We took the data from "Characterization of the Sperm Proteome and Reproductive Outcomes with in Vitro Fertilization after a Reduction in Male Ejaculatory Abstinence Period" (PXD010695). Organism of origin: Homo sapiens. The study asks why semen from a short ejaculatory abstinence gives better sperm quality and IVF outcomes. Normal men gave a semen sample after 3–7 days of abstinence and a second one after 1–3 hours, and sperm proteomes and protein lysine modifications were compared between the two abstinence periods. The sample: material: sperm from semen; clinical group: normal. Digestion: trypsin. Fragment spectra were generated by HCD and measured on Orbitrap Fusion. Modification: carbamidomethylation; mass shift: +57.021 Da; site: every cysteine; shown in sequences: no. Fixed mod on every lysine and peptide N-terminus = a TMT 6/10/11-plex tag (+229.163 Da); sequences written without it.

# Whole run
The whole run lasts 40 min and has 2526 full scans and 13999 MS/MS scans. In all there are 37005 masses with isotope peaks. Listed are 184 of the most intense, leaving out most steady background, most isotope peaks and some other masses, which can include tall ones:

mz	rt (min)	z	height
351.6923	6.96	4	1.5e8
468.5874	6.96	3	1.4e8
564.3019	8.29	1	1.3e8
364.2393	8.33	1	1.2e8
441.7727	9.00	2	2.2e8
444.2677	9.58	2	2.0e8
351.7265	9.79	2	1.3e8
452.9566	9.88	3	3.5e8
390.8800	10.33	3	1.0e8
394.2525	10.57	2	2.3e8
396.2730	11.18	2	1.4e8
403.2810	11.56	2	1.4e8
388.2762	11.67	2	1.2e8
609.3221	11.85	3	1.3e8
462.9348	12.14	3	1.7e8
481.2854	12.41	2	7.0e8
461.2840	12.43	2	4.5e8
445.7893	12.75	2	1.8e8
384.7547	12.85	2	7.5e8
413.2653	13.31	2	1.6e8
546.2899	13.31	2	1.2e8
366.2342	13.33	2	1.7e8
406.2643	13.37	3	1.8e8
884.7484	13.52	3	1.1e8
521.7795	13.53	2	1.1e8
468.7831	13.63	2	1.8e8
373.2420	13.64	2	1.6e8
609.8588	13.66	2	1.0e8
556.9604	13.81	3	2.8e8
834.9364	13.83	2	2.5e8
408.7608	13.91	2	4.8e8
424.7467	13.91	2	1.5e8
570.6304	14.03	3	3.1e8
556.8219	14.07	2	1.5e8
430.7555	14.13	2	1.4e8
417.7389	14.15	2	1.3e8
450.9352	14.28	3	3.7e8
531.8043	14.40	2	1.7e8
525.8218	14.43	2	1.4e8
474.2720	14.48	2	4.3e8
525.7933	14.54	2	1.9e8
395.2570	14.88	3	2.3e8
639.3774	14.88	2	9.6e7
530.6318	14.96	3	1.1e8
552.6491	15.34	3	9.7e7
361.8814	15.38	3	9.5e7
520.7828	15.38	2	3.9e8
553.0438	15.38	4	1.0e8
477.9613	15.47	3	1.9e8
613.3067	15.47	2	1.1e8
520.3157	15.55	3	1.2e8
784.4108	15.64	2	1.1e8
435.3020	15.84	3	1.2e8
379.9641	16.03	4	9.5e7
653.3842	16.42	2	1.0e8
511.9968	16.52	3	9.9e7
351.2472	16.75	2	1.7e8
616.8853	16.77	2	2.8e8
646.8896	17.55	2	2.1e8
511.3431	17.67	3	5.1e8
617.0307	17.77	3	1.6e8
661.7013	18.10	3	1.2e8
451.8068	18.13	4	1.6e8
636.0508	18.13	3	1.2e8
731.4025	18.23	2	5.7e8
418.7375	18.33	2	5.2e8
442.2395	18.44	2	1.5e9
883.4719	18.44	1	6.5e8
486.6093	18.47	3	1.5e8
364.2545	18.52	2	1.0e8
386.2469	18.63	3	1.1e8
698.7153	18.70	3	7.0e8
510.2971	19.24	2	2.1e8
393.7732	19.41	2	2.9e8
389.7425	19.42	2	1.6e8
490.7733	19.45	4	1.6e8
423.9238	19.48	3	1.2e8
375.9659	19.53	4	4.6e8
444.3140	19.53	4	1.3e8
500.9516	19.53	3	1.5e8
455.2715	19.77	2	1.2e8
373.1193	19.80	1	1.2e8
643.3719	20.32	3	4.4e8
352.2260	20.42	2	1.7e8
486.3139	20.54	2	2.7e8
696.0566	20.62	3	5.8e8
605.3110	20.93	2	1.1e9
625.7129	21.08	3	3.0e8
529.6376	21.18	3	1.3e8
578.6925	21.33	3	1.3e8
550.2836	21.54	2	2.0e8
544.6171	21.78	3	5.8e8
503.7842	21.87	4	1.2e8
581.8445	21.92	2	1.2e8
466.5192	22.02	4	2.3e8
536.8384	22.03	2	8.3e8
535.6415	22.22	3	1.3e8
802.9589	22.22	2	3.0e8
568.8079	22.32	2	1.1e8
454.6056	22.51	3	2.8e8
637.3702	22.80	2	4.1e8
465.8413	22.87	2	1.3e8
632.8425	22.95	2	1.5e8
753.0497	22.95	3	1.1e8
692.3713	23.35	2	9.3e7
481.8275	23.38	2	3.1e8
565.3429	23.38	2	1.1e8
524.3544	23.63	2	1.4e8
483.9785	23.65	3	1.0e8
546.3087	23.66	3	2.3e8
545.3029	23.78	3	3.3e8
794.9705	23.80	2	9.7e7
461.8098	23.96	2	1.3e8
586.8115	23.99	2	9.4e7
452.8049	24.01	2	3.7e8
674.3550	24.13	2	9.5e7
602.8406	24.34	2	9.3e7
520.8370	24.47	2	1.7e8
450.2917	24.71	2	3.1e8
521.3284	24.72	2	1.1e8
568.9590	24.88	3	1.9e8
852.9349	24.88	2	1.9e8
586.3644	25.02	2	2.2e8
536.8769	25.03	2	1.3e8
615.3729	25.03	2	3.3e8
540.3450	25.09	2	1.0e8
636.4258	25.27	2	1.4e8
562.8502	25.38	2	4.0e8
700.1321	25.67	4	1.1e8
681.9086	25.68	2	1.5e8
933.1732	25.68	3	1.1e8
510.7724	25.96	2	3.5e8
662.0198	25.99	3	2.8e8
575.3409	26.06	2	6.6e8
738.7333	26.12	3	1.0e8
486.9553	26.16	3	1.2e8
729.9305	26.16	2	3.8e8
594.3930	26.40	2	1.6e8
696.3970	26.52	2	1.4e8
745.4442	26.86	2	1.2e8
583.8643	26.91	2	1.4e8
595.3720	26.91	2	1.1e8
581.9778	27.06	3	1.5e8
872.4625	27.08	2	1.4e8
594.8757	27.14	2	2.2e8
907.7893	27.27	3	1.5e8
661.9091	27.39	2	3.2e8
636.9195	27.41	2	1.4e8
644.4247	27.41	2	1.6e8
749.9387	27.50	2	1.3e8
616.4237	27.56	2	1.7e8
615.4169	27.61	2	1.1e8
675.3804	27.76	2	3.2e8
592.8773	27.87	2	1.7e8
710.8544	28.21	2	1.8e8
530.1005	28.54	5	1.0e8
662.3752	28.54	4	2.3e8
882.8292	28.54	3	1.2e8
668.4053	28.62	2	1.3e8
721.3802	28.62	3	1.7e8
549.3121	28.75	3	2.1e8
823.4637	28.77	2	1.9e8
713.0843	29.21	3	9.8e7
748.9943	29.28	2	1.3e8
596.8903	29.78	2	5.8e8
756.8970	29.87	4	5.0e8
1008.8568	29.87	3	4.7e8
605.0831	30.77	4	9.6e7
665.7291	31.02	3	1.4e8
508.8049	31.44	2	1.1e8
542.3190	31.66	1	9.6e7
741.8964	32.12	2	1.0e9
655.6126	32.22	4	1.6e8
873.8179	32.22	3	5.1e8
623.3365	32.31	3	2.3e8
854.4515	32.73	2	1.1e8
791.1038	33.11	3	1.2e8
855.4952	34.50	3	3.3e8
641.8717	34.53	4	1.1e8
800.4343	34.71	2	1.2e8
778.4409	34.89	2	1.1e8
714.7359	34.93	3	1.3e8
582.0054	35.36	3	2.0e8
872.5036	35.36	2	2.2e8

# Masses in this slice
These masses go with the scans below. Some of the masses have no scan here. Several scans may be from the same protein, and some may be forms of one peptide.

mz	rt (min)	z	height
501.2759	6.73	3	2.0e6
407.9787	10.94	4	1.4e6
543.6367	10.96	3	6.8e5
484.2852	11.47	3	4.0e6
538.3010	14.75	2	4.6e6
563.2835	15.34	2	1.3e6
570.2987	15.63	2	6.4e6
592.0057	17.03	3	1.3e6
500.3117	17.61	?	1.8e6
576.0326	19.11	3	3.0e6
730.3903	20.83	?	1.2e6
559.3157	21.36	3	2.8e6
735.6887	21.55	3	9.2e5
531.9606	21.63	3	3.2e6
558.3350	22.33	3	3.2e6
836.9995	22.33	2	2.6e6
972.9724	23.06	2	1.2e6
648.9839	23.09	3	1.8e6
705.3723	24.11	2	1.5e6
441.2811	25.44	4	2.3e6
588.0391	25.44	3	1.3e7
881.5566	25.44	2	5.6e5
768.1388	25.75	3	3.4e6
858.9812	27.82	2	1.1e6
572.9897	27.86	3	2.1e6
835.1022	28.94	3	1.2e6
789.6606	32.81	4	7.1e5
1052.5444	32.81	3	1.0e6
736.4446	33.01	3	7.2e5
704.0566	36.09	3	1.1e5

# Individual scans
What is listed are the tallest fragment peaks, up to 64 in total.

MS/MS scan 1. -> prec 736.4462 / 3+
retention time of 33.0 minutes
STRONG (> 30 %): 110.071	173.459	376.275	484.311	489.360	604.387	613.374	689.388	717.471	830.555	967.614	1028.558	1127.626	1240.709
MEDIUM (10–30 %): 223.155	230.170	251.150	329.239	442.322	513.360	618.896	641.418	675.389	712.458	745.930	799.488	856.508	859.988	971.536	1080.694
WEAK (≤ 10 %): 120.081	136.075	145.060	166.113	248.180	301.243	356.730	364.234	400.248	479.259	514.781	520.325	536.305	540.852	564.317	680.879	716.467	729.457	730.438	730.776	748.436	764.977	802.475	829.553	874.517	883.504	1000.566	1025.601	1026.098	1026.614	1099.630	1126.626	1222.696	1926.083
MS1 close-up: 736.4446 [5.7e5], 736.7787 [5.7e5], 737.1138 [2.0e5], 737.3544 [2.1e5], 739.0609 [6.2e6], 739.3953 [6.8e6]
Sequence: VLAQASGN(deam)GVIHLLDLK (0.99)
Protein: Sperm-associated antigen 16 protein (SPAG16, Q8N0X2)
Ions assigned: 110.071 is immonium H | 145.060 is int(SG) | 223.155 is int(IH-CO) | 230.170 is cleaved tag | 251.150 is int(IH) | 301.243 is a1 | 329.239 is b1 | 364.234 is int(IHL) | 376.275 is y1 | 442.322 is b2 | 479.259 is int(HLLD) | 484.311 is y6²⁺ | 489.360 is y2 | 513.360 is b3 | 540.852 is y7²⁺ | 604.387 is y3 | 618.896 is y9²⁺ | 641.418 is b4 | 680.879 is b12-NH3²⁺ | 689.388 is b12²⁺ | 712.458 is b5 | 717.471 is y4 | 730.438 is prec-H2O³⁺ | 730.776 is prec-H2O³⁺ iso1 | 745.930 is b13²⁺ | 748.436 is y12²⁺ | 799.488 is b6 | 802.475 is b14²⁺ | 830.555 is y5 | 856.508 is b7 | 859.988 is b15²⁺ | 883.504 is y15²⁺ | 967.614 is y6 | 971.536 is b8 | 1000.566 is a9 | 1028.558 is b9 | 1080.694 is y7 | 1099.630 is a10 | 1127.626 is b10 | 1222.696 is b11-H2O | 1240.709 is b11

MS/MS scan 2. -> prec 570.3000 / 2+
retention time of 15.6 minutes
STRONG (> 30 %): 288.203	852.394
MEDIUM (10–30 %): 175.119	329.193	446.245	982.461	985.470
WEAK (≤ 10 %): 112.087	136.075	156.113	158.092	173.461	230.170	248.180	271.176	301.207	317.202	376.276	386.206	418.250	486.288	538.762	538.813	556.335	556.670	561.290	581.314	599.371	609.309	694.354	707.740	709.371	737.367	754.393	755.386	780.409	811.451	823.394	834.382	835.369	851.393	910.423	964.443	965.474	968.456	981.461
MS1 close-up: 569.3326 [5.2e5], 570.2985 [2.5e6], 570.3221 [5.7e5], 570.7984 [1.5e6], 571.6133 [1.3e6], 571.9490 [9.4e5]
Sequence: SEYQDLR (0.99)
Protein: Kinesin-like protein KIF9 (KIF9, Q9HAQ2)
Ions assigned: 112.087 is immonium R-NH3 | 136.075 is immonium Y | 158.092 is y1-NH3 | 175.119 is y1 | 230.170 is cleaved tag | 271.176 is y2-NH3 | 288.203 is y2 | 317.202 is b1 | 386.206 is y3-NH3 | 418.250 is a2 | 446.245 is b2 | 561.290 is prec-H2O²⁺ | 581.314 is a3 | 609.309 is b3 | 694.354 is y5 | 709.371 is a4 | 737.367 is b4 | 823.394 is y6 | 834.382 is b5-H2O | 835.369 is b5-NH3 | 852.394 is b5 | 965.474 is b6

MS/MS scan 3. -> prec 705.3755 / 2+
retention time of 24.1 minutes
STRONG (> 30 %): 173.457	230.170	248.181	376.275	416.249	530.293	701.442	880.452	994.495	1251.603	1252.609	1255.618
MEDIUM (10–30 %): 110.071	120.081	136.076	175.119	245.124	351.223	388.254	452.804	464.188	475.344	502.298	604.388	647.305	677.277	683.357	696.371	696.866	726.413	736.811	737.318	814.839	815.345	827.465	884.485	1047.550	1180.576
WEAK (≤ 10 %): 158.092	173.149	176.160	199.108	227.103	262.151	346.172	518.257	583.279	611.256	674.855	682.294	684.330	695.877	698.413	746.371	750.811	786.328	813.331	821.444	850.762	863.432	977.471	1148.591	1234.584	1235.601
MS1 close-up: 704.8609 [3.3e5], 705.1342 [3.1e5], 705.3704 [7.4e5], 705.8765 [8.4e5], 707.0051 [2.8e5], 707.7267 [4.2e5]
Sequence: WNPVTGYTSR (0.99)
Protein: Tectonin beta-propeller repeat-containing protein 1 (TECPR1, Q7Z6L1)
Ions assigned: 136.076 is immonium Y | 158.092 is y1-NH3 | 175.119 is y1 | 230.170 is cleaved tag | 245.124 is y2-NH3 | 262.151 is y2 | 346.172 is y3-NH3 | 388.254 is a1 | 416.249 is b1 | 502.298 is a2 | 518.257 is int(PVTGY) | 530.293 is b2 | 583.279 is y5 | 684.330 is y6 | 696.371 is prec-H2O²⁺ | 726.413 is b4 | 827.465 is b5 | 863.432 is y8-NH3 | 880.452 is y8 | 884.485 is b6 | 977.471 is y9-NH3 | 994.495 is y9 | 1047.550 is b7 | 1148.591 is b8

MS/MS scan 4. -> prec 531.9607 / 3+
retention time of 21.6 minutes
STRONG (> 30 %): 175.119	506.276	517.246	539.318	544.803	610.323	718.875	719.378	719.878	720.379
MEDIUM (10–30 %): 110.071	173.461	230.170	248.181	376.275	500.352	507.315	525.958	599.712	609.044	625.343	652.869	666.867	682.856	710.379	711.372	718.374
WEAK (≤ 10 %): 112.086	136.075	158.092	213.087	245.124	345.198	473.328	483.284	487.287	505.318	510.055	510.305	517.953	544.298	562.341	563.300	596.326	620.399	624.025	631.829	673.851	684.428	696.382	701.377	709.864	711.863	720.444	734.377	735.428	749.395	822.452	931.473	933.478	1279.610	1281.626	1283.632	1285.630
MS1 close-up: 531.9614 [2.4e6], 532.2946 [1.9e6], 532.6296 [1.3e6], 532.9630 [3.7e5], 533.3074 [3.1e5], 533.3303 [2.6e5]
Sequence: DGDVKDMLSR (0.99)
Protein: Kinesin-like protein KIF9 (KIF9, Q9HAQ2)
Ions assigned: 112.086 is immonium R-NH3 | 158.092 is y1-NH3 | 175.119 is y1 | 230.170 is cleaved tag | 245.124 is y2-NH3 | 345.198 is b1 | 487.287 is b5²⁺ | 506.276 is y4 | 517.246 is b3 | 525.958 is prec-H2O³⁺ | 539.318 is y7²⁺ | 544.803 is b6²⁺ | 610.323 is b7²⁺ | 625.343 is y9²⁺ | 666.867 is b8²⁺ | 701.377 is b9-H2O²⁺ | 710.379 is b9²⁺

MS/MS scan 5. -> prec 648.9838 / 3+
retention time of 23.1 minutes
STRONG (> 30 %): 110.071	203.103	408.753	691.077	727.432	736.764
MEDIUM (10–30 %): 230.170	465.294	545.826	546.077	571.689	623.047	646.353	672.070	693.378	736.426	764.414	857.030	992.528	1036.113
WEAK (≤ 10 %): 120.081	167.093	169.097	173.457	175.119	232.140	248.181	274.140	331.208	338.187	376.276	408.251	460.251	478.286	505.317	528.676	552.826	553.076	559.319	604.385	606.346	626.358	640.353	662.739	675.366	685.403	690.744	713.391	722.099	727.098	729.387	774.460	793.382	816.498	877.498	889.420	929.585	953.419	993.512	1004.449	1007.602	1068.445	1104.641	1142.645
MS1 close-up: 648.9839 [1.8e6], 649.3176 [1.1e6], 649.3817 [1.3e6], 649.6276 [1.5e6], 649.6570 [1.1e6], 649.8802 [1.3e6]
Sequence: FTQSALDCM(ox)SVEVGR (0.99)
Protein: Dynactin subunit 1 (DCTN1, Q14203)
Ions assigned: 120.081 is immonium F | 175.119 is y1 | 230.170 is cleaved tag | 232.140 is y2 | 331.208 is y3 | 460.251 is y4 | 478.286 is b2 | 559.319 is y5 | 606.346 is b3 | 646.353 is y6 | 675.366 is b4-H2O | 693.378 is b4 | 729.387 is y7-CH4SO | 764.414 is b5 | 793.382 is y7 | 877.498 is b6 | 889.420 is y8-CH4SO | 953.419 is y8 | 992.528 is b7 | 1004.449 is y9-CH4SO | 1068.445 is y9

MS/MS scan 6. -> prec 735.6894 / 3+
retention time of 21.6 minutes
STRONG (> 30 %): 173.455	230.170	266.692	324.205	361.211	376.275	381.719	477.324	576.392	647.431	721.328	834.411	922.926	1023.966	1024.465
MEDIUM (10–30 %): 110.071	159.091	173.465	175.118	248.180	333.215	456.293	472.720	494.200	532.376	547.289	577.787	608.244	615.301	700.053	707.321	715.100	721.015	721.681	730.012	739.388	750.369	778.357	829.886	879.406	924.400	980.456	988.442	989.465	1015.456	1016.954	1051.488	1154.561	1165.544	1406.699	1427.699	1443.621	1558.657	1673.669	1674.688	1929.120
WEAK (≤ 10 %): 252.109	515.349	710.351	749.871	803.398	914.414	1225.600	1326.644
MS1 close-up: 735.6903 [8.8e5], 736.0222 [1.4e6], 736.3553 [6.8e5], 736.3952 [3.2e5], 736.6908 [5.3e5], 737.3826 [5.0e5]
Sequence: MWCATTANYDDDRK (0.99)
Protein: 72 kDa type IV collagenase (MMP2, P08253)
Ions assigned: 159.091 is immonium W | 230.170 is cleaved tag | 266.692 is y2²⁺ | 324.205 is y3²⁺ | 333.215 is a1 | 361.211 is b1 | 376.275 is y1 | 381.719 is y4²⁺ | 515.349 is y2-NH3 | 532.376 is y2 | 547.289 is b2 | 577.787 is y7²⁺ | 707.321 is b3 | 730.012 is prec-NH3³⁺ | 749.871 is y11²⁺ | 750.369 is y11²⁺ iso1 | 778.357 is b4 | 829.886 is y12²⁺ | 879.406 is b5 | 914.414 is y13-NH3²⁺ | 922.926 is y13²⁺ | 980.456 is b6 | 1051.488 is b7 | 1154.561 is y7 | 1225.600 is y8 | 1326.644 is y9 | 1427.699 is y10 | 1443.621 is b10 | 1558.657 is b11 | 1673.669 is b12

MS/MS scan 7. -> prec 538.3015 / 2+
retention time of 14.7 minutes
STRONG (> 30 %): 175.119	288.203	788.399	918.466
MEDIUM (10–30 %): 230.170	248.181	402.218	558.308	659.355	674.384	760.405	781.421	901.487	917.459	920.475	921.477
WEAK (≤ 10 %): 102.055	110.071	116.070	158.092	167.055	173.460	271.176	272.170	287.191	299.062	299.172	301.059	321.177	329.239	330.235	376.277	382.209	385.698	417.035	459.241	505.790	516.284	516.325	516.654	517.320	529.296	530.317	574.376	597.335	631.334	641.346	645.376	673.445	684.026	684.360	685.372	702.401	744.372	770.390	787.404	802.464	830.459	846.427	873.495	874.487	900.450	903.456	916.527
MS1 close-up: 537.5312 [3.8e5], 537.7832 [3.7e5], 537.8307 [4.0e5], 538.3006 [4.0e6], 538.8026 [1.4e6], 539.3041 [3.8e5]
Sequence: GDGVTEIR (0.99)
Protein: Trafficking protein particle complex subunit 3 (TRAPPC3, O43617)
Ions assigned: 102.055 is immonium E | 158.092 is y1-NH3 | 175.119 is y1 | 230.170 is cleaved tag | 271.176 is y2-NH3 | 287.191 is b1 | 288.203 is y2 | 402.218 is b2 | 459.241 is b3 | 529.296 is prec-H2O²⁺ | 530.317 is a4 | 558.308 is b4 | 641.346 is b5-H2O | 659.355 is b5 | 674.384 is y6 | 760.405 is a6 | 770.390 is b6-H2O | 788.399 is b6 | 901.487 is b7

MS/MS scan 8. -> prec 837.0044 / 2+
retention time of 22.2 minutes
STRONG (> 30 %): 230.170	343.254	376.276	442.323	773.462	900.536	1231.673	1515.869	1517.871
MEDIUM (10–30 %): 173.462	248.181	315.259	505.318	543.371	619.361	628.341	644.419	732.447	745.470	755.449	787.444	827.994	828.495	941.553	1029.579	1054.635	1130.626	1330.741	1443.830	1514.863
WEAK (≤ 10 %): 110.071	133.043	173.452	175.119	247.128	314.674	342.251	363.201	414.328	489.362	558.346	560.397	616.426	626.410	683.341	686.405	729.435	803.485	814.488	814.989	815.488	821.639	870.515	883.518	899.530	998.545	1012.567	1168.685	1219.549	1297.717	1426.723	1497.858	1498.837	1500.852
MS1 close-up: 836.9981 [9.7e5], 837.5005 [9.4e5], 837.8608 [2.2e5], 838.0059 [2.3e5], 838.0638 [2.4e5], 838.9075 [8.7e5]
Sequence: LVTTEPAINEK (0.90)
Protein: Kinesin-like protein KIF9 (KIF9, Q9HAQ2)
Ions assigned: 230.170 is cleaved tag | 315.259 is a1 | 343.254 is b1 | 376.276 is y1 | 414.328 is a2 | 442.323 is b2 | 505.318 is y2 | 543.371 is b3 | 616.426 is a4 | 619.361 is y3 | 626.410 is b4-H2O | 644.419 is b4 | 732.447 is y4 | 745.470 is a5 | 755.449 is b5-H2O | 773.462 is b5 | 803.485 is y5 | 827.994 is prec-H2O²⁺ | 828.495 is prec-H2O²⁺ iso1 | 870.515 is b6 | 900.536 is y6 | 941.553 is b7 | 1029.579 is y7 | 1054.635 is b8 | 1130.626 is y8 | 1168.685 is b9 | 1231.673 is y9 | 1297.717 is b10 | 1330.741 is y10

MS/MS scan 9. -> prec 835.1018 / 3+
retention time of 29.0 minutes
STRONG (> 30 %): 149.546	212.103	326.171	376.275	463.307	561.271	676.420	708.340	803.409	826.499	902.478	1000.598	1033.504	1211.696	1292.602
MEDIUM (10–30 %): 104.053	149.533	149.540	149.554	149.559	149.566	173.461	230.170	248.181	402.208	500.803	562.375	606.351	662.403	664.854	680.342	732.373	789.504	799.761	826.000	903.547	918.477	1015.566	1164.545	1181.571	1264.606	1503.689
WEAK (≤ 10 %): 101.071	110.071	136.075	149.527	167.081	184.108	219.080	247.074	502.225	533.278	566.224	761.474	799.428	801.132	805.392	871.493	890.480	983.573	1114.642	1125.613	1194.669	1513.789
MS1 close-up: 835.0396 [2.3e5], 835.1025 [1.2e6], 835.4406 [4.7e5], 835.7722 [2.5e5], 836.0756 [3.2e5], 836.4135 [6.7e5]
Sequence: DSEFPIDMQPNPNLNVSK (0.99)
Protein: Sperm-associated antigen 16 protein (SPAG16, Q8N0X2)
Ions assigned: 101.071 is immonium Q | 104.053 is immonium M | 184.108 is int(PN-CO) | 212.103 is int(PN) | 219.080 is int(DM-CO) | 230.170 is cleaved tag | 247.074 is int(DM) | 326.171 is int(PID) | 376.275 is y1 | 463.307 is y2 | 500.803 is y7²⁺ | 533.278 is a3 | 561.271 is b3 | 562.375 is y3 | 606.351 is y9²⁺ | 676.420 is y4 | 680.342 is a4 | 708.340 is b4 | 789.504 is y5 | 805.392 is b5 | 890.480 is a6 | 903.547 is y6 | 918.477 is b6 | 983.573 is y7-NH3 | 1000.598 is y7 | 1033.504 is b7 | 1114.642 is y8 | 1164.545 is b8 | 1194.669 is y9-NH3 | 1211.696 is y9 | 1264.606 is a9 | 1292.602 is b9 | 1503.689 is b11

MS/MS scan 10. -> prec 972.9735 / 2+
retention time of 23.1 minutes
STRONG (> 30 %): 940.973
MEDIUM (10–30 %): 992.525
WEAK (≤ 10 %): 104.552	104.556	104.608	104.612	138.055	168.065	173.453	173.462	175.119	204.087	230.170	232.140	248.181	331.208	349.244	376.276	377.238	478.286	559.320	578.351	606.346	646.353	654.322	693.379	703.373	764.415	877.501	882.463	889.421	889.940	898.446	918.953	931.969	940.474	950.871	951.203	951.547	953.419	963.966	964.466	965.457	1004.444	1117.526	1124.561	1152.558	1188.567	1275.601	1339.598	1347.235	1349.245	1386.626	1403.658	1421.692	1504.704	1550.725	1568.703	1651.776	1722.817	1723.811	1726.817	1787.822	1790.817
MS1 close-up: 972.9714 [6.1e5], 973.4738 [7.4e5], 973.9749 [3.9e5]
The same neutral mass as scan 5, at another charge and at about the same time. Recurring here: scan 5's b6, b7, y1, y2, y3, y5, y6 and y8.
Sequence: FTQSALDCM(ox)SVEVGR (0.99)
Protein: Dynactin subunit 1 (DCTN1, Q14203)
Ions assigned: 175.119 is y1 | 230.170 is cleaved tag | 232.140 is y2 | 331.208 is y3 | 349.244 is a1 | 377.238 is b1 | 478.286 is b2 | 559.320 is y5 | 578.351 is a3 | 606.346 is b3 | 646.353 is y6 | 693.379 is b4 | 764.415 is b5 | 877.501 is b6 | 889.421 is y8-CH4SO | 940.973 is prec-CH4SO²⁺ | 953.419 is y8 | 963.966 is prec-H2O²⁺ | 964.466 is prec-NH3²⁺ | 992.525 is b7 | 1004.444 is y9-CH4SO | 1117.526 is y10-CH4SO | 1124.561 is a8 | 1152.558 is b8 | 1188.567 is y11-CH4SO | 1275.601 is y12-CH4SO | 1339.598 is y12 | 1386.626 is b10 | 1403.658 is y13-CH4SO | 1421.692 is b11-CH4SO | 1504.704 is y14-CH4SO | 1568.703 is y14

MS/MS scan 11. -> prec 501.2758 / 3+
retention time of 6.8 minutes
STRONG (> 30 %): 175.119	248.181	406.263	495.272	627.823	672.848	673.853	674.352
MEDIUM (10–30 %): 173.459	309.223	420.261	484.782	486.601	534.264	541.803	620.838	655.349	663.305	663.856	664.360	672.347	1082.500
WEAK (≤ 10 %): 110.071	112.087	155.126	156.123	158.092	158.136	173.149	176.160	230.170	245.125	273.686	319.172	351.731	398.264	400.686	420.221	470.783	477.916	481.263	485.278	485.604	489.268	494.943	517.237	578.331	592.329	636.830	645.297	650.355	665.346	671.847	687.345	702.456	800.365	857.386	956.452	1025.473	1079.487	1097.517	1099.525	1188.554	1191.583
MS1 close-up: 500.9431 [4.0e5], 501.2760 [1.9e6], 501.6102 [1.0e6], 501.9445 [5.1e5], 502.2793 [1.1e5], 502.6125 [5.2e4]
Sequence: no reliable match

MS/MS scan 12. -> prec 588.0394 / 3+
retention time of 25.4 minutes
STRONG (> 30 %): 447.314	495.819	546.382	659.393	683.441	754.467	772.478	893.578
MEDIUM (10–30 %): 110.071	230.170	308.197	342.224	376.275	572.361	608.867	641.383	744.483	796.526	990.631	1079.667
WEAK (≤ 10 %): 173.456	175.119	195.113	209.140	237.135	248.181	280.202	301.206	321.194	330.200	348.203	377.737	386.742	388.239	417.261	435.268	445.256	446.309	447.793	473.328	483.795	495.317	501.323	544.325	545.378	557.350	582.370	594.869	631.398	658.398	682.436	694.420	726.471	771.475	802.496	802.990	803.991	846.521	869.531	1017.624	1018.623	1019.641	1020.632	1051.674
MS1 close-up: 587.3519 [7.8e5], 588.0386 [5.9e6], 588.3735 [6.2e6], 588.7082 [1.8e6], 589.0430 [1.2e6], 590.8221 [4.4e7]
Sequence: ASLASLPPLHVAK (0.99)
Protein: Dynactin subunit 1 (DCTN1, Q14203)
Ions assigned: 110.071 is immonium H | 195.113 is int(PP) | 209.140 is int(HV-CO) | 230.170 is cleaved tag | 237.135 is int(HV) | 301.206 is b1 | 308.197 is int(LPP) | 342.224 is y4²⁺ | 348.203 is int(PLH) | 376.275 is y1 | 388.239 is b2 | 445.256 is int(PPLH) | 447.314 is y2 | 473.328 is a3 | 495.819 is y7²⁺ | 501.323 is b3 | 544.325 is int(PPLHV) | 546.382 is y3 | 572.361 is b4 | 608.867 is b10²⁺ | 631.398 is y10²⁺ | 641.383 is b5-H2O | 658.398 is b11²⁺ | 659.393 is b5 | 683.441 is y4 | 744.483 is a6 | 754.467 is b6-H2O | 772.478 is b6 | 796.526 is y5 | 869.531 is b7 | 893.578 is y6 | 990.631 is y7 | 1051.674 is a9 | 1079.667 is b9

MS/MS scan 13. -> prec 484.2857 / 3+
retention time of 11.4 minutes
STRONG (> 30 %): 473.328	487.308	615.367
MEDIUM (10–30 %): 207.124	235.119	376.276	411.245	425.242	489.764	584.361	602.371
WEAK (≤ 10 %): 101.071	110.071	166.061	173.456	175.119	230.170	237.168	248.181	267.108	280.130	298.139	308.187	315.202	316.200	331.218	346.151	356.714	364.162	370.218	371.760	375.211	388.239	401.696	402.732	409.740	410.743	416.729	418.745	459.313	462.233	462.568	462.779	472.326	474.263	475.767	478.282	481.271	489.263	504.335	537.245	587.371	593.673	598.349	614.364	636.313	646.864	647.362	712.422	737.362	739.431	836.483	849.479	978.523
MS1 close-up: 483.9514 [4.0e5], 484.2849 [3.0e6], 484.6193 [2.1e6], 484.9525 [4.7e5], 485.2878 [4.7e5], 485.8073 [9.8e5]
Sequence: TGVQPHEPK (0.99)
Protein: Tectonin beta-propeller repeat-containing protein 1 (TECPR1, Q7Z6L1)
Ions assigned: 101.071 is immonium Q | 110.071 is immonium H | 207.124 is int(PH-CO) | 230.170 is cleaved tag | 235.119 is int(PH) | 237.168 is y2²⁺ | 267.108 is int(HE) | 331.218 is b1 | 346.151 is int(PHE-H2O) | 364.162 is int(PHE) | 370.218 is y4²⁺ | 376.276 is y1 | 388.239 is b2 | 409.740 is y5-H2O²⁺ | 416.729 is b6-NH3²⁺ | 418.745 is y5²⁺ | 425.242 is b6²⁺ | 459.313 is a3 | 473.328 is y2 | 474.263 is y6-NH3²⁺ | 478.282 is prec-H2O³⁺ | 487.308 is b3 | 489.764 is b7²⁺ | 584.361 is y3-H2O | 587.371 is a4 | 602.371 is y3 | 615.367 is b4 | 712.422 is b5 | 739.431 is y4 | 836.483 is y5 | 849.479 is b6 | 978.523 is b7

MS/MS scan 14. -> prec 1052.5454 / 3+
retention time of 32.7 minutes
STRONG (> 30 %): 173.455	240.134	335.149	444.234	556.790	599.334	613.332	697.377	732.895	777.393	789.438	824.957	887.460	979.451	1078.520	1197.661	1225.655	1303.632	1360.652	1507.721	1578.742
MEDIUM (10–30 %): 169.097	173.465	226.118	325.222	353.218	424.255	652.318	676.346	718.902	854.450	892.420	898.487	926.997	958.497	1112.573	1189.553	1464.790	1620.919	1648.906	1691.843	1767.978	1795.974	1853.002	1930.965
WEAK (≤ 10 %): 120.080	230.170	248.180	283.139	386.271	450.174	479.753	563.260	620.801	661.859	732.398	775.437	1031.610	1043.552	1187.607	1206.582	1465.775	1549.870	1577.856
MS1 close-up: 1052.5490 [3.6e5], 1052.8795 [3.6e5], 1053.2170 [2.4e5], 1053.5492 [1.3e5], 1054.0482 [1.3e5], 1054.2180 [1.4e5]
Sequence: RMPGTDAPGIPAALAFGPQVSDTLLDCR (0.99)
Protein: Dynactin subunit 1 (DCTN1, Q14203)
Ions assigned: 120.080 is immonium F | 169.097 is int(AP) | 226.118 is int(PQ) | 230.170 is cleaved tag | 240.134 is int(PAA) | 283.139 is int(GPQ) | 335.149 is y2 | 353.218 is int(IPAA) | 386.271 is b1 | 424.255 is int(PAALA) | 444.234 is b6²⁺ | 450.174 is y3 | 479.753 is b7²⁺ | 556.790 is b9²⁺ | 563.260 is y4 | 613.332 is b10²⁺ | 652.318 is y11²⁺ | 661.859 is b11²⁺ | 676.346 is y5 | 697.377 is b12²⁺ | 732.895 is b13²⁺ | 777.393 is y6 | 789.438 is b14²⁺ | 824.957 is b15²⁺ | 887.460 is b6 | 892.420 is y7 | 898.487 is b16²⁺ | 926.997 is b17²⁺ | 958.497 is b7 | 979.451 is y8 | 1078.520 is y9 | 1112.573 is b9 | 1189.553 is y10-NH3 | 1197.661 is a10 | 1206.582 is y10 | 1225.655 is b10 | 1303.632 is y11 | 1360.652 is y12 | 1464.790 is b13 | 1507.721 is y13 | 1549.870 is a14 | 1577.856 is b14 | 1620.919 is a15 | 1648.906 is b15 | 1691.843 is y15 | 1767.978 is a16 | 1795.974 is b16 | 1853.002 is b17 | 1930.965 is y18

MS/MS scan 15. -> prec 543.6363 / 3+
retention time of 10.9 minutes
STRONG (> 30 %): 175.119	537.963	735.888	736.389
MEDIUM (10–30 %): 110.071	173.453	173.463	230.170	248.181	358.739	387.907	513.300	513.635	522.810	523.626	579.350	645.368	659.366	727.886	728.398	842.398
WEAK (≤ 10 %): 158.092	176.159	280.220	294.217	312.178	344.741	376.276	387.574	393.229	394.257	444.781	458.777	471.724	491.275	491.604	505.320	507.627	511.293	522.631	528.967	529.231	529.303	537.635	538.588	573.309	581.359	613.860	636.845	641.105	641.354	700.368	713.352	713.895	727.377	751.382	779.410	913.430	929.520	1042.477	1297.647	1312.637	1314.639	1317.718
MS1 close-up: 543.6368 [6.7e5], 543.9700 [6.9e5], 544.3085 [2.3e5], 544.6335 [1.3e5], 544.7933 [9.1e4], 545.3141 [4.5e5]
Sequence: KEAEQLCHR (0.99)
Protein: DEP domain-containing mTOR-interacting protein (DEPTOR, Q8TB45)
Ions assigned: 110.071 is immonium H | 158.092 is y1-NH3 | 175.119 is y1 | 230.170 is cleaved tag | 294.217 is b1²⁺ | 312.178 is y2 | 358.739 is b2²⁺ | 394.257 is b3²⁺ | 458.777 is b4²⁺ | 522.810 is b5²⁺ | 537.635 is prec-H2O³⁺ | 537.963 is prec-NH3³⁺ | 579.350 is b6²⁺ | 659.366 is b7²⁺ | 713.352 is y5 | 842.398 is y6 | 913.430 is y7 | 1042.477 is y8 | 1317.718 is b7

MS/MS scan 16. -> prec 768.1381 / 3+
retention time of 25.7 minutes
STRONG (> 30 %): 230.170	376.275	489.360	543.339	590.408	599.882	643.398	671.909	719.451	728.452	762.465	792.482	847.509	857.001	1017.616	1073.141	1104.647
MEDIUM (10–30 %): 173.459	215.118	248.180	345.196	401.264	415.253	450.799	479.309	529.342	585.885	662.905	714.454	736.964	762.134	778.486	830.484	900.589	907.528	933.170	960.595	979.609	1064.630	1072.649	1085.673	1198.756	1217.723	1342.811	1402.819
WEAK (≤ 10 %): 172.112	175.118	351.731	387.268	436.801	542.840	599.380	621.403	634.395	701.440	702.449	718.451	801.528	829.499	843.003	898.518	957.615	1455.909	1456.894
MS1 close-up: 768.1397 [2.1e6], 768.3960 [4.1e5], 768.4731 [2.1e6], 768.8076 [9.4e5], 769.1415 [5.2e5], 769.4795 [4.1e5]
Sequence: DKVVGQISGLQETLK (0.99)
Protein: Sperm-associated antigen 16 protein (SPAG16, Q8N0X2)
Ions assigned: 230.170 is cleaved tag | 345.196 is b1 | 351.731 is b2²⁺ | 376.275 is y1 | 401.264 is b3²⁺ | 415.253 is y5-H2O²⁺ | 450.799 is b4²⁺ | 479.309 is b5²⁺ | 489.360 is y2 | 543.339 is b6²⁺ | 590.408 is y3 | 599.882 is b7²⁺ | 634.395 is b8-H2O²⁺ | 643.398 is b8²⁺ | 662.905 is b9-H2O²⁺ | 671.909 is b9²⁺ | 701.440 is y4-H2O | 702.449 is b2 | 719.451 is y4 | 728.452 is b10²⁺ | 762.134 is prec-H2O³⁺ | 762.465 is prec-NH3³⁺ | 792.482 is b11²⁺ | 801.528 is b3 | 829.499 is y5-H2O | 830.484 is y5-NH3 | 847.509 is y5 | 857.001 is b12²⁺ | 898.518 is b13-H2O²⁺ | 900.589 is b4 | 907.528 is b13²⁺ | 957.615 is b5 | 960.595 is y6 | 979.609 is y14²⁺ | 1017.616 is y7 | 1085.673 is b6 | 1104.647 is y8 | 1198.756 is b7 | 1217.723 is y9 | 1342.811 is b9 | 1402.819 is y11

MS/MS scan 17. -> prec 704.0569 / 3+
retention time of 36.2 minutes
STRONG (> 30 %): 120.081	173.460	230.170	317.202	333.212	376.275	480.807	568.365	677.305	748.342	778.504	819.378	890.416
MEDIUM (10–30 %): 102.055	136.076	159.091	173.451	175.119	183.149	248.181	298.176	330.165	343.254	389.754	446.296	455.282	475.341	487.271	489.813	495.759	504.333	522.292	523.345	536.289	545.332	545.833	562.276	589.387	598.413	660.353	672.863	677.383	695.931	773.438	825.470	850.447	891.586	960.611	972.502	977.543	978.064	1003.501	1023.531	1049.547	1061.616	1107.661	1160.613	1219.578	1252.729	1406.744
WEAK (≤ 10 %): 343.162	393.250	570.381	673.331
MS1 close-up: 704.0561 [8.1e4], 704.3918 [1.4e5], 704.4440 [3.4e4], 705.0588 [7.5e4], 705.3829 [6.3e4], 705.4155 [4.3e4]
Sequence: PGALPLLSELAAADNCLR (0.99)
Protein: Leucine-rich repeat-containing protein 47 (LRRC47, Q8N1G4)
Ions assigned: 102.055 is immonium E | 175.119 is y1 | 230.170 is cleaved tag | 330.165 is int(LSE) | 455.282 is b3 | 562.276 is y4 | 568.365 is b4 | 677.305 is y5 | 748.342 is y6 | 778.504 is b6 | 819.378 is y7 | 890.416 is y8 | 891.586 is b7 | 960.611 is b8-H2O | 1003.501 is y9 | 1107.661 is b9 | 1219.578 is y11

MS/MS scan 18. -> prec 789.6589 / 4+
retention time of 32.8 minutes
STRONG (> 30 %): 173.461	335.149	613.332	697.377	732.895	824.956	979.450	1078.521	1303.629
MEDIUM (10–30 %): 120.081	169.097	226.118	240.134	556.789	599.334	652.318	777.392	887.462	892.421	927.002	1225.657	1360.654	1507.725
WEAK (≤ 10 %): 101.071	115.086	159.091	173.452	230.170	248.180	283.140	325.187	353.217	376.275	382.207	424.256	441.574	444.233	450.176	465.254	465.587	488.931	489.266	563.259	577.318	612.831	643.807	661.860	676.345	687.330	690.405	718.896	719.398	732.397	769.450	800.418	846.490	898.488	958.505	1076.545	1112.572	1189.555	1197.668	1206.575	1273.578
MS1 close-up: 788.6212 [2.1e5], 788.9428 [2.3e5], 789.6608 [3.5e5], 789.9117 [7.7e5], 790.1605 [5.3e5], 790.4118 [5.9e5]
The same neutral mass as scan 14, in a different charge state and at about the same time. The peaks in common include that scan's y7, y8, y9, y10, y11, y11²⁺, y12 and y13.
Sequence: RMPGTDAPGIPAALAFGPQVSDTLLDCR (0.99)
Protein: Dynactin subunit 1 (DCTN1, Q14203)
Ions assigned: 101.071 is immonium Q | 120.081 is immonium F | 169.097 is int(AP) | 226.118 is int(PQ) | 230.170 is cleaved tag | 240.134 is int(PAA) | 283.140 is int(GPQ) | 325.187 is int(PQV) | 335.149 is y2 | 353.217 is int(IPAA) | 382.207 is int(GPQV) | 424.256 is int(PAALA) | 444.233 is b6²⁺ | 450.176 is y3 | 556.789 is b9²⁺ | 563.259 is y4 | 613.332 is b10²⁺ | 643.807 is y11-NH3²⁺ | 652.318 is y11²⁺ | 661.860 is b11²⁺ | 676.345 is y5 | 697.377 is b12²⁺ | 732.895 is b13²⁺ | 777.392 is y6 | 824.956 is b15²⁺ | 887.462 is b6 | 892.421 is y7 | 898.488 is b16²⁺ | 927.002 is b17²⁺ | 958.505 is b7 | 979.450 is y8 | 1078.521 is y9 | 1112.572 is b9 | 1189.555 is y10-NH3 | 1197.668 is a10 | 1206.575 is y10 | 1225.657 is b10 | 1303.629 is y11 | 1360.654 is y12 | 1507.725 is y13

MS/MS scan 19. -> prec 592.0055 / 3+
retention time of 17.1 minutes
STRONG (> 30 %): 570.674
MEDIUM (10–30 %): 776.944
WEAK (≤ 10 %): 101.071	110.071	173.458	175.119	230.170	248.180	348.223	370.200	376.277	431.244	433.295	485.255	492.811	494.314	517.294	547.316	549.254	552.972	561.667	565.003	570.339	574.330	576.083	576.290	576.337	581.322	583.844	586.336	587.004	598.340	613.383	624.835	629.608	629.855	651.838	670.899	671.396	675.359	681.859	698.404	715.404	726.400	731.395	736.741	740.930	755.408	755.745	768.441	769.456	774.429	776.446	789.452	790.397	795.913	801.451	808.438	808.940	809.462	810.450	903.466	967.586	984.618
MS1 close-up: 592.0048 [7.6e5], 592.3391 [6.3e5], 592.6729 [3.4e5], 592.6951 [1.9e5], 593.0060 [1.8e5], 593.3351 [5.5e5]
Sequence: GM(ox)DLQPGNALKR (0.90)
Protein: Leucine-rich repeat-containing protein 47 (LRRC47, Q8N1G4)
Ions assigned: 101.071 is immonium Q | 175.119 is y1 | 230.170 is cleaved tag | 485.255 is b3-CH4SO | 492.811 is y7²⁺ | 549.254 is b3 | 570.674 is prec-CH4SO³⁺ | 586.336 is prec-NH3³⁺ | 598.340 is b4-CH4SO | 613.383 is y9²⁺ | 670.899 is y10²⁺ | 671.396 is y10²⁺ iso1 | 726.400 is b5-CH4SO | 790.397 is b5 | 967.586 is y7-NH3 | 984.618 is y7

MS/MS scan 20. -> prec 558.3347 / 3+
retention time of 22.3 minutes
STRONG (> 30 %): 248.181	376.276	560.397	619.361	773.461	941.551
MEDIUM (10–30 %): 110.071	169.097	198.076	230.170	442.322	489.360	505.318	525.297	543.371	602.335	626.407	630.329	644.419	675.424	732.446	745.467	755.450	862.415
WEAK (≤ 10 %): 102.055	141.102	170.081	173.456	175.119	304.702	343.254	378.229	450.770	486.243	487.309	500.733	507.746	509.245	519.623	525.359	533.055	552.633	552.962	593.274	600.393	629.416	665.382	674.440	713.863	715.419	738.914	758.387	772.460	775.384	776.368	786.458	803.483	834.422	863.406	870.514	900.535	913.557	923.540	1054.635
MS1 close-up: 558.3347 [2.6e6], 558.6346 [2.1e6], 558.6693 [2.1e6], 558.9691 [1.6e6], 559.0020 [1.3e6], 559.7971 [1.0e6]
Same neutral mass as scan 8, in a different charge state and at about the same time. The peaks in common include that scan's b7, b8, y1, y2, y3, y4, y5 and y6.
Sequence: LVTTEPAINEK (0.99)
Protein: Kinesin-like protein KIF9 (KIF9, Q9HAQ2)
Ions assigned: 102.055 is immonium E | 141.102 is int(PA-CO) | 169.097 is int(PA) | 230.170 is cleaved tag | 343.254 is b1 | 376.276 is y1 | 442.322 is b2 | 450.770 is y6²⁺ | 487.309 is y2-H2O | 505.318 is y2 | 525.359 is b3-H2O | 543.371 is b3 | 602.335 is y3-NH3 | 619.361 is y3 | 626.407 is b4-H2O | 644.419 is b4 | 715.419 is y4-NH3 | 732.446 is y4 | 745.467 is a5 | 755.450 is b5-H2O | 773.461 is b5 | 786.458 is y5-NH3 | 803.483 is y5 | 870.514 is b6 | 900.535 is y6 | 913.557 is a7 | 923.540 is b7-H2O | 941.551 is b7 | 1054.635 is b8

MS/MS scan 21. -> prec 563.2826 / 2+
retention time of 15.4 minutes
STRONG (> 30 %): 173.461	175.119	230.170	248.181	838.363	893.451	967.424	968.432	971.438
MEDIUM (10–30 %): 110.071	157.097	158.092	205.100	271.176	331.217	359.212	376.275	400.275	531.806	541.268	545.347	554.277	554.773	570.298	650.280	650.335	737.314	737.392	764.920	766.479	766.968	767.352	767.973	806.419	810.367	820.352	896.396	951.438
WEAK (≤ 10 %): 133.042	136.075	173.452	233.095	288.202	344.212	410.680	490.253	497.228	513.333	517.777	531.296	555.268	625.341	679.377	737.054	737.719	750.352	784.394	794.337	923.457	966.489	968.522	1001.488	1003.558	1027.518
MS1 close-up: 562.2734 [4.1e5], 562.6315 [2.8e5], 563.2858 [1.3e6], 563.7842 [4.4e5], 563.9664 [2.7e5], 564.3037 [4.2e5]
Sequence: EMCSTLR (0.99)
Protein: GATOR2 complex protein MIOS (MIOS, Q9NXC5)
Ions assigned: 133.042 is immonium C(cam) | 158.092 is y1-NH3 | 175.119 is y1 | 230.170 is cleaved tag | 271.176 is y2-NH3 | 288.202 is y2 | 331.217 is a1 | 359.212 is b1 | 490.253 is b2 | 554.277 is prec-H2O²⁺ | 554.773 is prec-NH3²⁺ | 650.280 is b3 | 737.314 is b4 | 767.352 is y6 | 810.367 is a5 | 820.352 is b5-H2O | 838.363 is b5 | 951.438 is b6

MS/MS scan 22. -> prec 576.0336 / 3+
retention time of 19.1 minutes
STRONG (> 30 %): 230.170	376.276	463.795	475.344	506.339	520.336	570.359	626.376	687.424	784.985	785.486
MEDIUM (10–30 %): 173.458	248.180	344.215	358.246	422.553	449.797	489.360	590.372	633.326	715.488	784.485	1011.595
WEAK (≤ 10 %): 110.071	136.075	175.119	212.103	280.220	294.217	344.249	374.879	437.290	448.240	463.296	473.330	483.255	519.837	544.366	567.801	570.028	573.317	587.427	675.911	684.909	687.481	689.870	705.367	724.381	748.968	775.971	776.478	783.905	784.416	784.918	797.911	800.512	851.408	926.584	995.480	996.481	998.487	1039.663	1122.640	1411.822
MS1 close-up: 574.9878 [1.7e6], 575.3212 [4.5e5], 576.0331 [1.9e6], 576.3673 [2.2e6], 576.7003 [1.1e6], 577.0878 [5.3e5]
Sequence: KQPNLPDVK (0.99)
Protein: ATPase family gene 2 protein homolog A (AFG2A, Q8NB90)
Ions assigned: 212.103 is int(PN) | 230.170 is cleaved tag | 294.217 is b1²⁺ | 344.215 is y4²⁺ | 358.246 is b2²⁺ | 376.276 is y1 | 463.795 is b4²⁺ | 475.344 is y2 | 520.336 is b5²⁺ | 570.028 is prec-H2O³⁺ | 570.359 is prec-NH3³⁺ | 587.427 is b1 | 590.372 is y3 | 626.376 is b7²⁺ | 675.911 is b8²⁺ | 687.424 is y4 | 715.488 is b2 | 800.512 is y5 | 926.584 is b4 | 1011.595 is y7 | 1039.663 is b5 | 1122.640 is y8-NH3

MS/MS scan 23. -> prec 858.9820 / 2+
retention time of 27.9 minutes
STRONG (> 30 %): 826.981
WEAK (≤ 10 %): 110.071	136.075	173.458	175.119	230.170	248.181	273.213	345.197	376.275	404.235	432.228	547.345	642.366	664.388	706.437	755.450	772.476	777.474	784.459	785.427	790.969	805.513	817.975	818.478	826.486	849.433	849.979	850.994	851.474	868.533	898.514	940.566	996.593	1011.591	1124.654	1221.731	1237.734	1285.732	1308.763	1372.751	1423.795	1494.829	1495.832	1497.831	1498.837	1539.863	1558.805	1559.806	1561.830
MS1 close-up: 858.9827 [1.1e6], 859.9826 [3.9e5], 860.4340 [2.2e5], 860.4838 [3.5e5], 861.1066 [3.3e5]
Sequence: DSPLLLQQISAM(ox)R (0.99)
Protein: Dynactin subunit 1 (DCTN1, Q14203)
Ions assigned: 175.119 is y1 | 230.170 is cleaved tag | 345.197 is b1 | 404.235 is a2 | 432.228 is b2 | 642.366 is b4 | 755.450 is b5 | 785.427 is y7-CH4SO | 826.981 is prec-CH4SO²⁺ | 849.433 is y7 | 849.979 is prec-H2O²⁺ | 868.533 is b6 | 898.514 is y8-CH4SO | 996.593 is b7 | 1011.591 is y9-CH4SO | 1124.654 is b8 | 1221.731 is y11-CH4SO | 1237.734 is b9 | 1285.732 is y11 | 1308.763 is y12-CH4SO | 1372.751 is y12

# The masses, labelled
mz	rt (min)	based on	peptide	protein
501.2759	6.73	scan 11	no label	-
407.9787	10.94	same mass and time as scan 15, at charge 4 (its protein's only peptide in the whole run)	KEAEQLCHR	DEPTOR (rests on one peptide)
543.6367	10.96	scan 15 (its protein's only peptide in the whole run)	KEAEQLCHR	DEPTOR (rests on one peptide)
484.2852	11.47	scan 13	TGVQPHEPK	TECPR1
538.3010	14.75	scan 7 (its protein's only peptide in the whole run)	GDGVTEIR	TRAPPC3 (rests on one peptide)
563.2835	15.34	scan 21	EMCSTLR	MIOS
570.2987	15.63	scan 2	SEYQDLR	KIF9
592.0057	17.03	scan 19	GM(ox)DLQPGNALKR	LRRC47
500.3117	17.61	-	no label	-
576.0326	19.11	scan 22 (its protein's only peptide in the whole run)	KQPNLPDVK	AFG2A (rests on one peptide)
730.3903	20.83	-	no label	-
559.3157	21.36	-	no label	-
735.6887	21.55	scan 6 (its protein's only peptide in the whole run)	MWCATTANYDDDRK	MMP2 (rests on one peptide)
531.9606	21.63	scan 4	DGDVKDMLSR	KIF9
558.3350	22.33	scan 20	LVTTEPAINEK	KIF9
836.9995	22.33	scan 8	LVTTEPAINEK	KIF9
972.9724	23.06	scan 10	FTQSALDCM(ox)SVEVGR	DCTN1
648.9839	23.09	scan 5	FTQSALDCM(ox)SVEVGR	DCTN1
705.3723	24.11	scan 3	WNPVTGYTSR	TECPR1
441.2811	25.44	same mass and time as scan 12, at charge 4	ASLASLPPLHVAK	DCTN1
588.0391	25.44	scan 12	ASLASLPPLHVAK	DCTN1
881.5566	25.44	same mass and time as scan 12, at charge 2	ASLASLPPLHVAK	DCTN1
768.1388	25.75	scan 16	DKVVGQISGLQETLK	SPAG16
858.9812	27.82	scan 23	DSPLLLQQISAM(ox)R	DCTN1
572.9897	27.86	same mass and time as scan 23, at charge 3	DSPLLLQQISAM(ox)R	DCTN1
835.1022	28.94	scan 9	DSEFPIDMQPNPNLNVSK	SPAG16
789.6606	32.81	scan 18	RMPGTDAPGIPAALAFGPQVSDTLLDCR	DCTN1
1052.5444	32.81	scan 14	RMPGTDAPGIPAALAFGPQVSDTLLDCR	DCTN1
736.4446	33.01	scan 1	VLAQASGN(deam)GVIHLLDLK	SPAG16
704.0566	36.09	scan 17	PGALPLLSELAAADNCLR	LRRC47

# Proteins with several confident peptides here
- Scans 1, 9 and 16: 3 peptides of Sperm-associated antigen 16 protein (SPAG16, Q8N0X2). These scans cover residues 249-263, 315-332 and 576-592 of its 631 residues.
- Scans 2, 4, 8 and 20: 3 peptides of Kinesin-like protein KIF9 (KIF9, Q9HAQ2). These scans cover residues 339-349, 538-547 and 672-678 of its 790 residues.
- Scans 3 and 13: 2 peptides of Tectonin beta-propeller repeat-containing protein 1 (TECPR1, Q7Z6L1). These scans cover residues 829-838 and 1111-1119 of its 1165 residues.
- Scans 5, 10, 12, 14, 18 and 23: 4 peptides of Dynactin subunit 1 (DCTN1, Q14203). These scans cover residues 752-766, 804-831, 1089-1101 and 1121-1133 of its 1278 residues.
- Scans 17 and 19: 2 peptides of Leucine-rich repeat-containing protein 47 (LRRC47, Q8N1G4). These scans cover residues 175-192 and 343-354 of its 583 residues.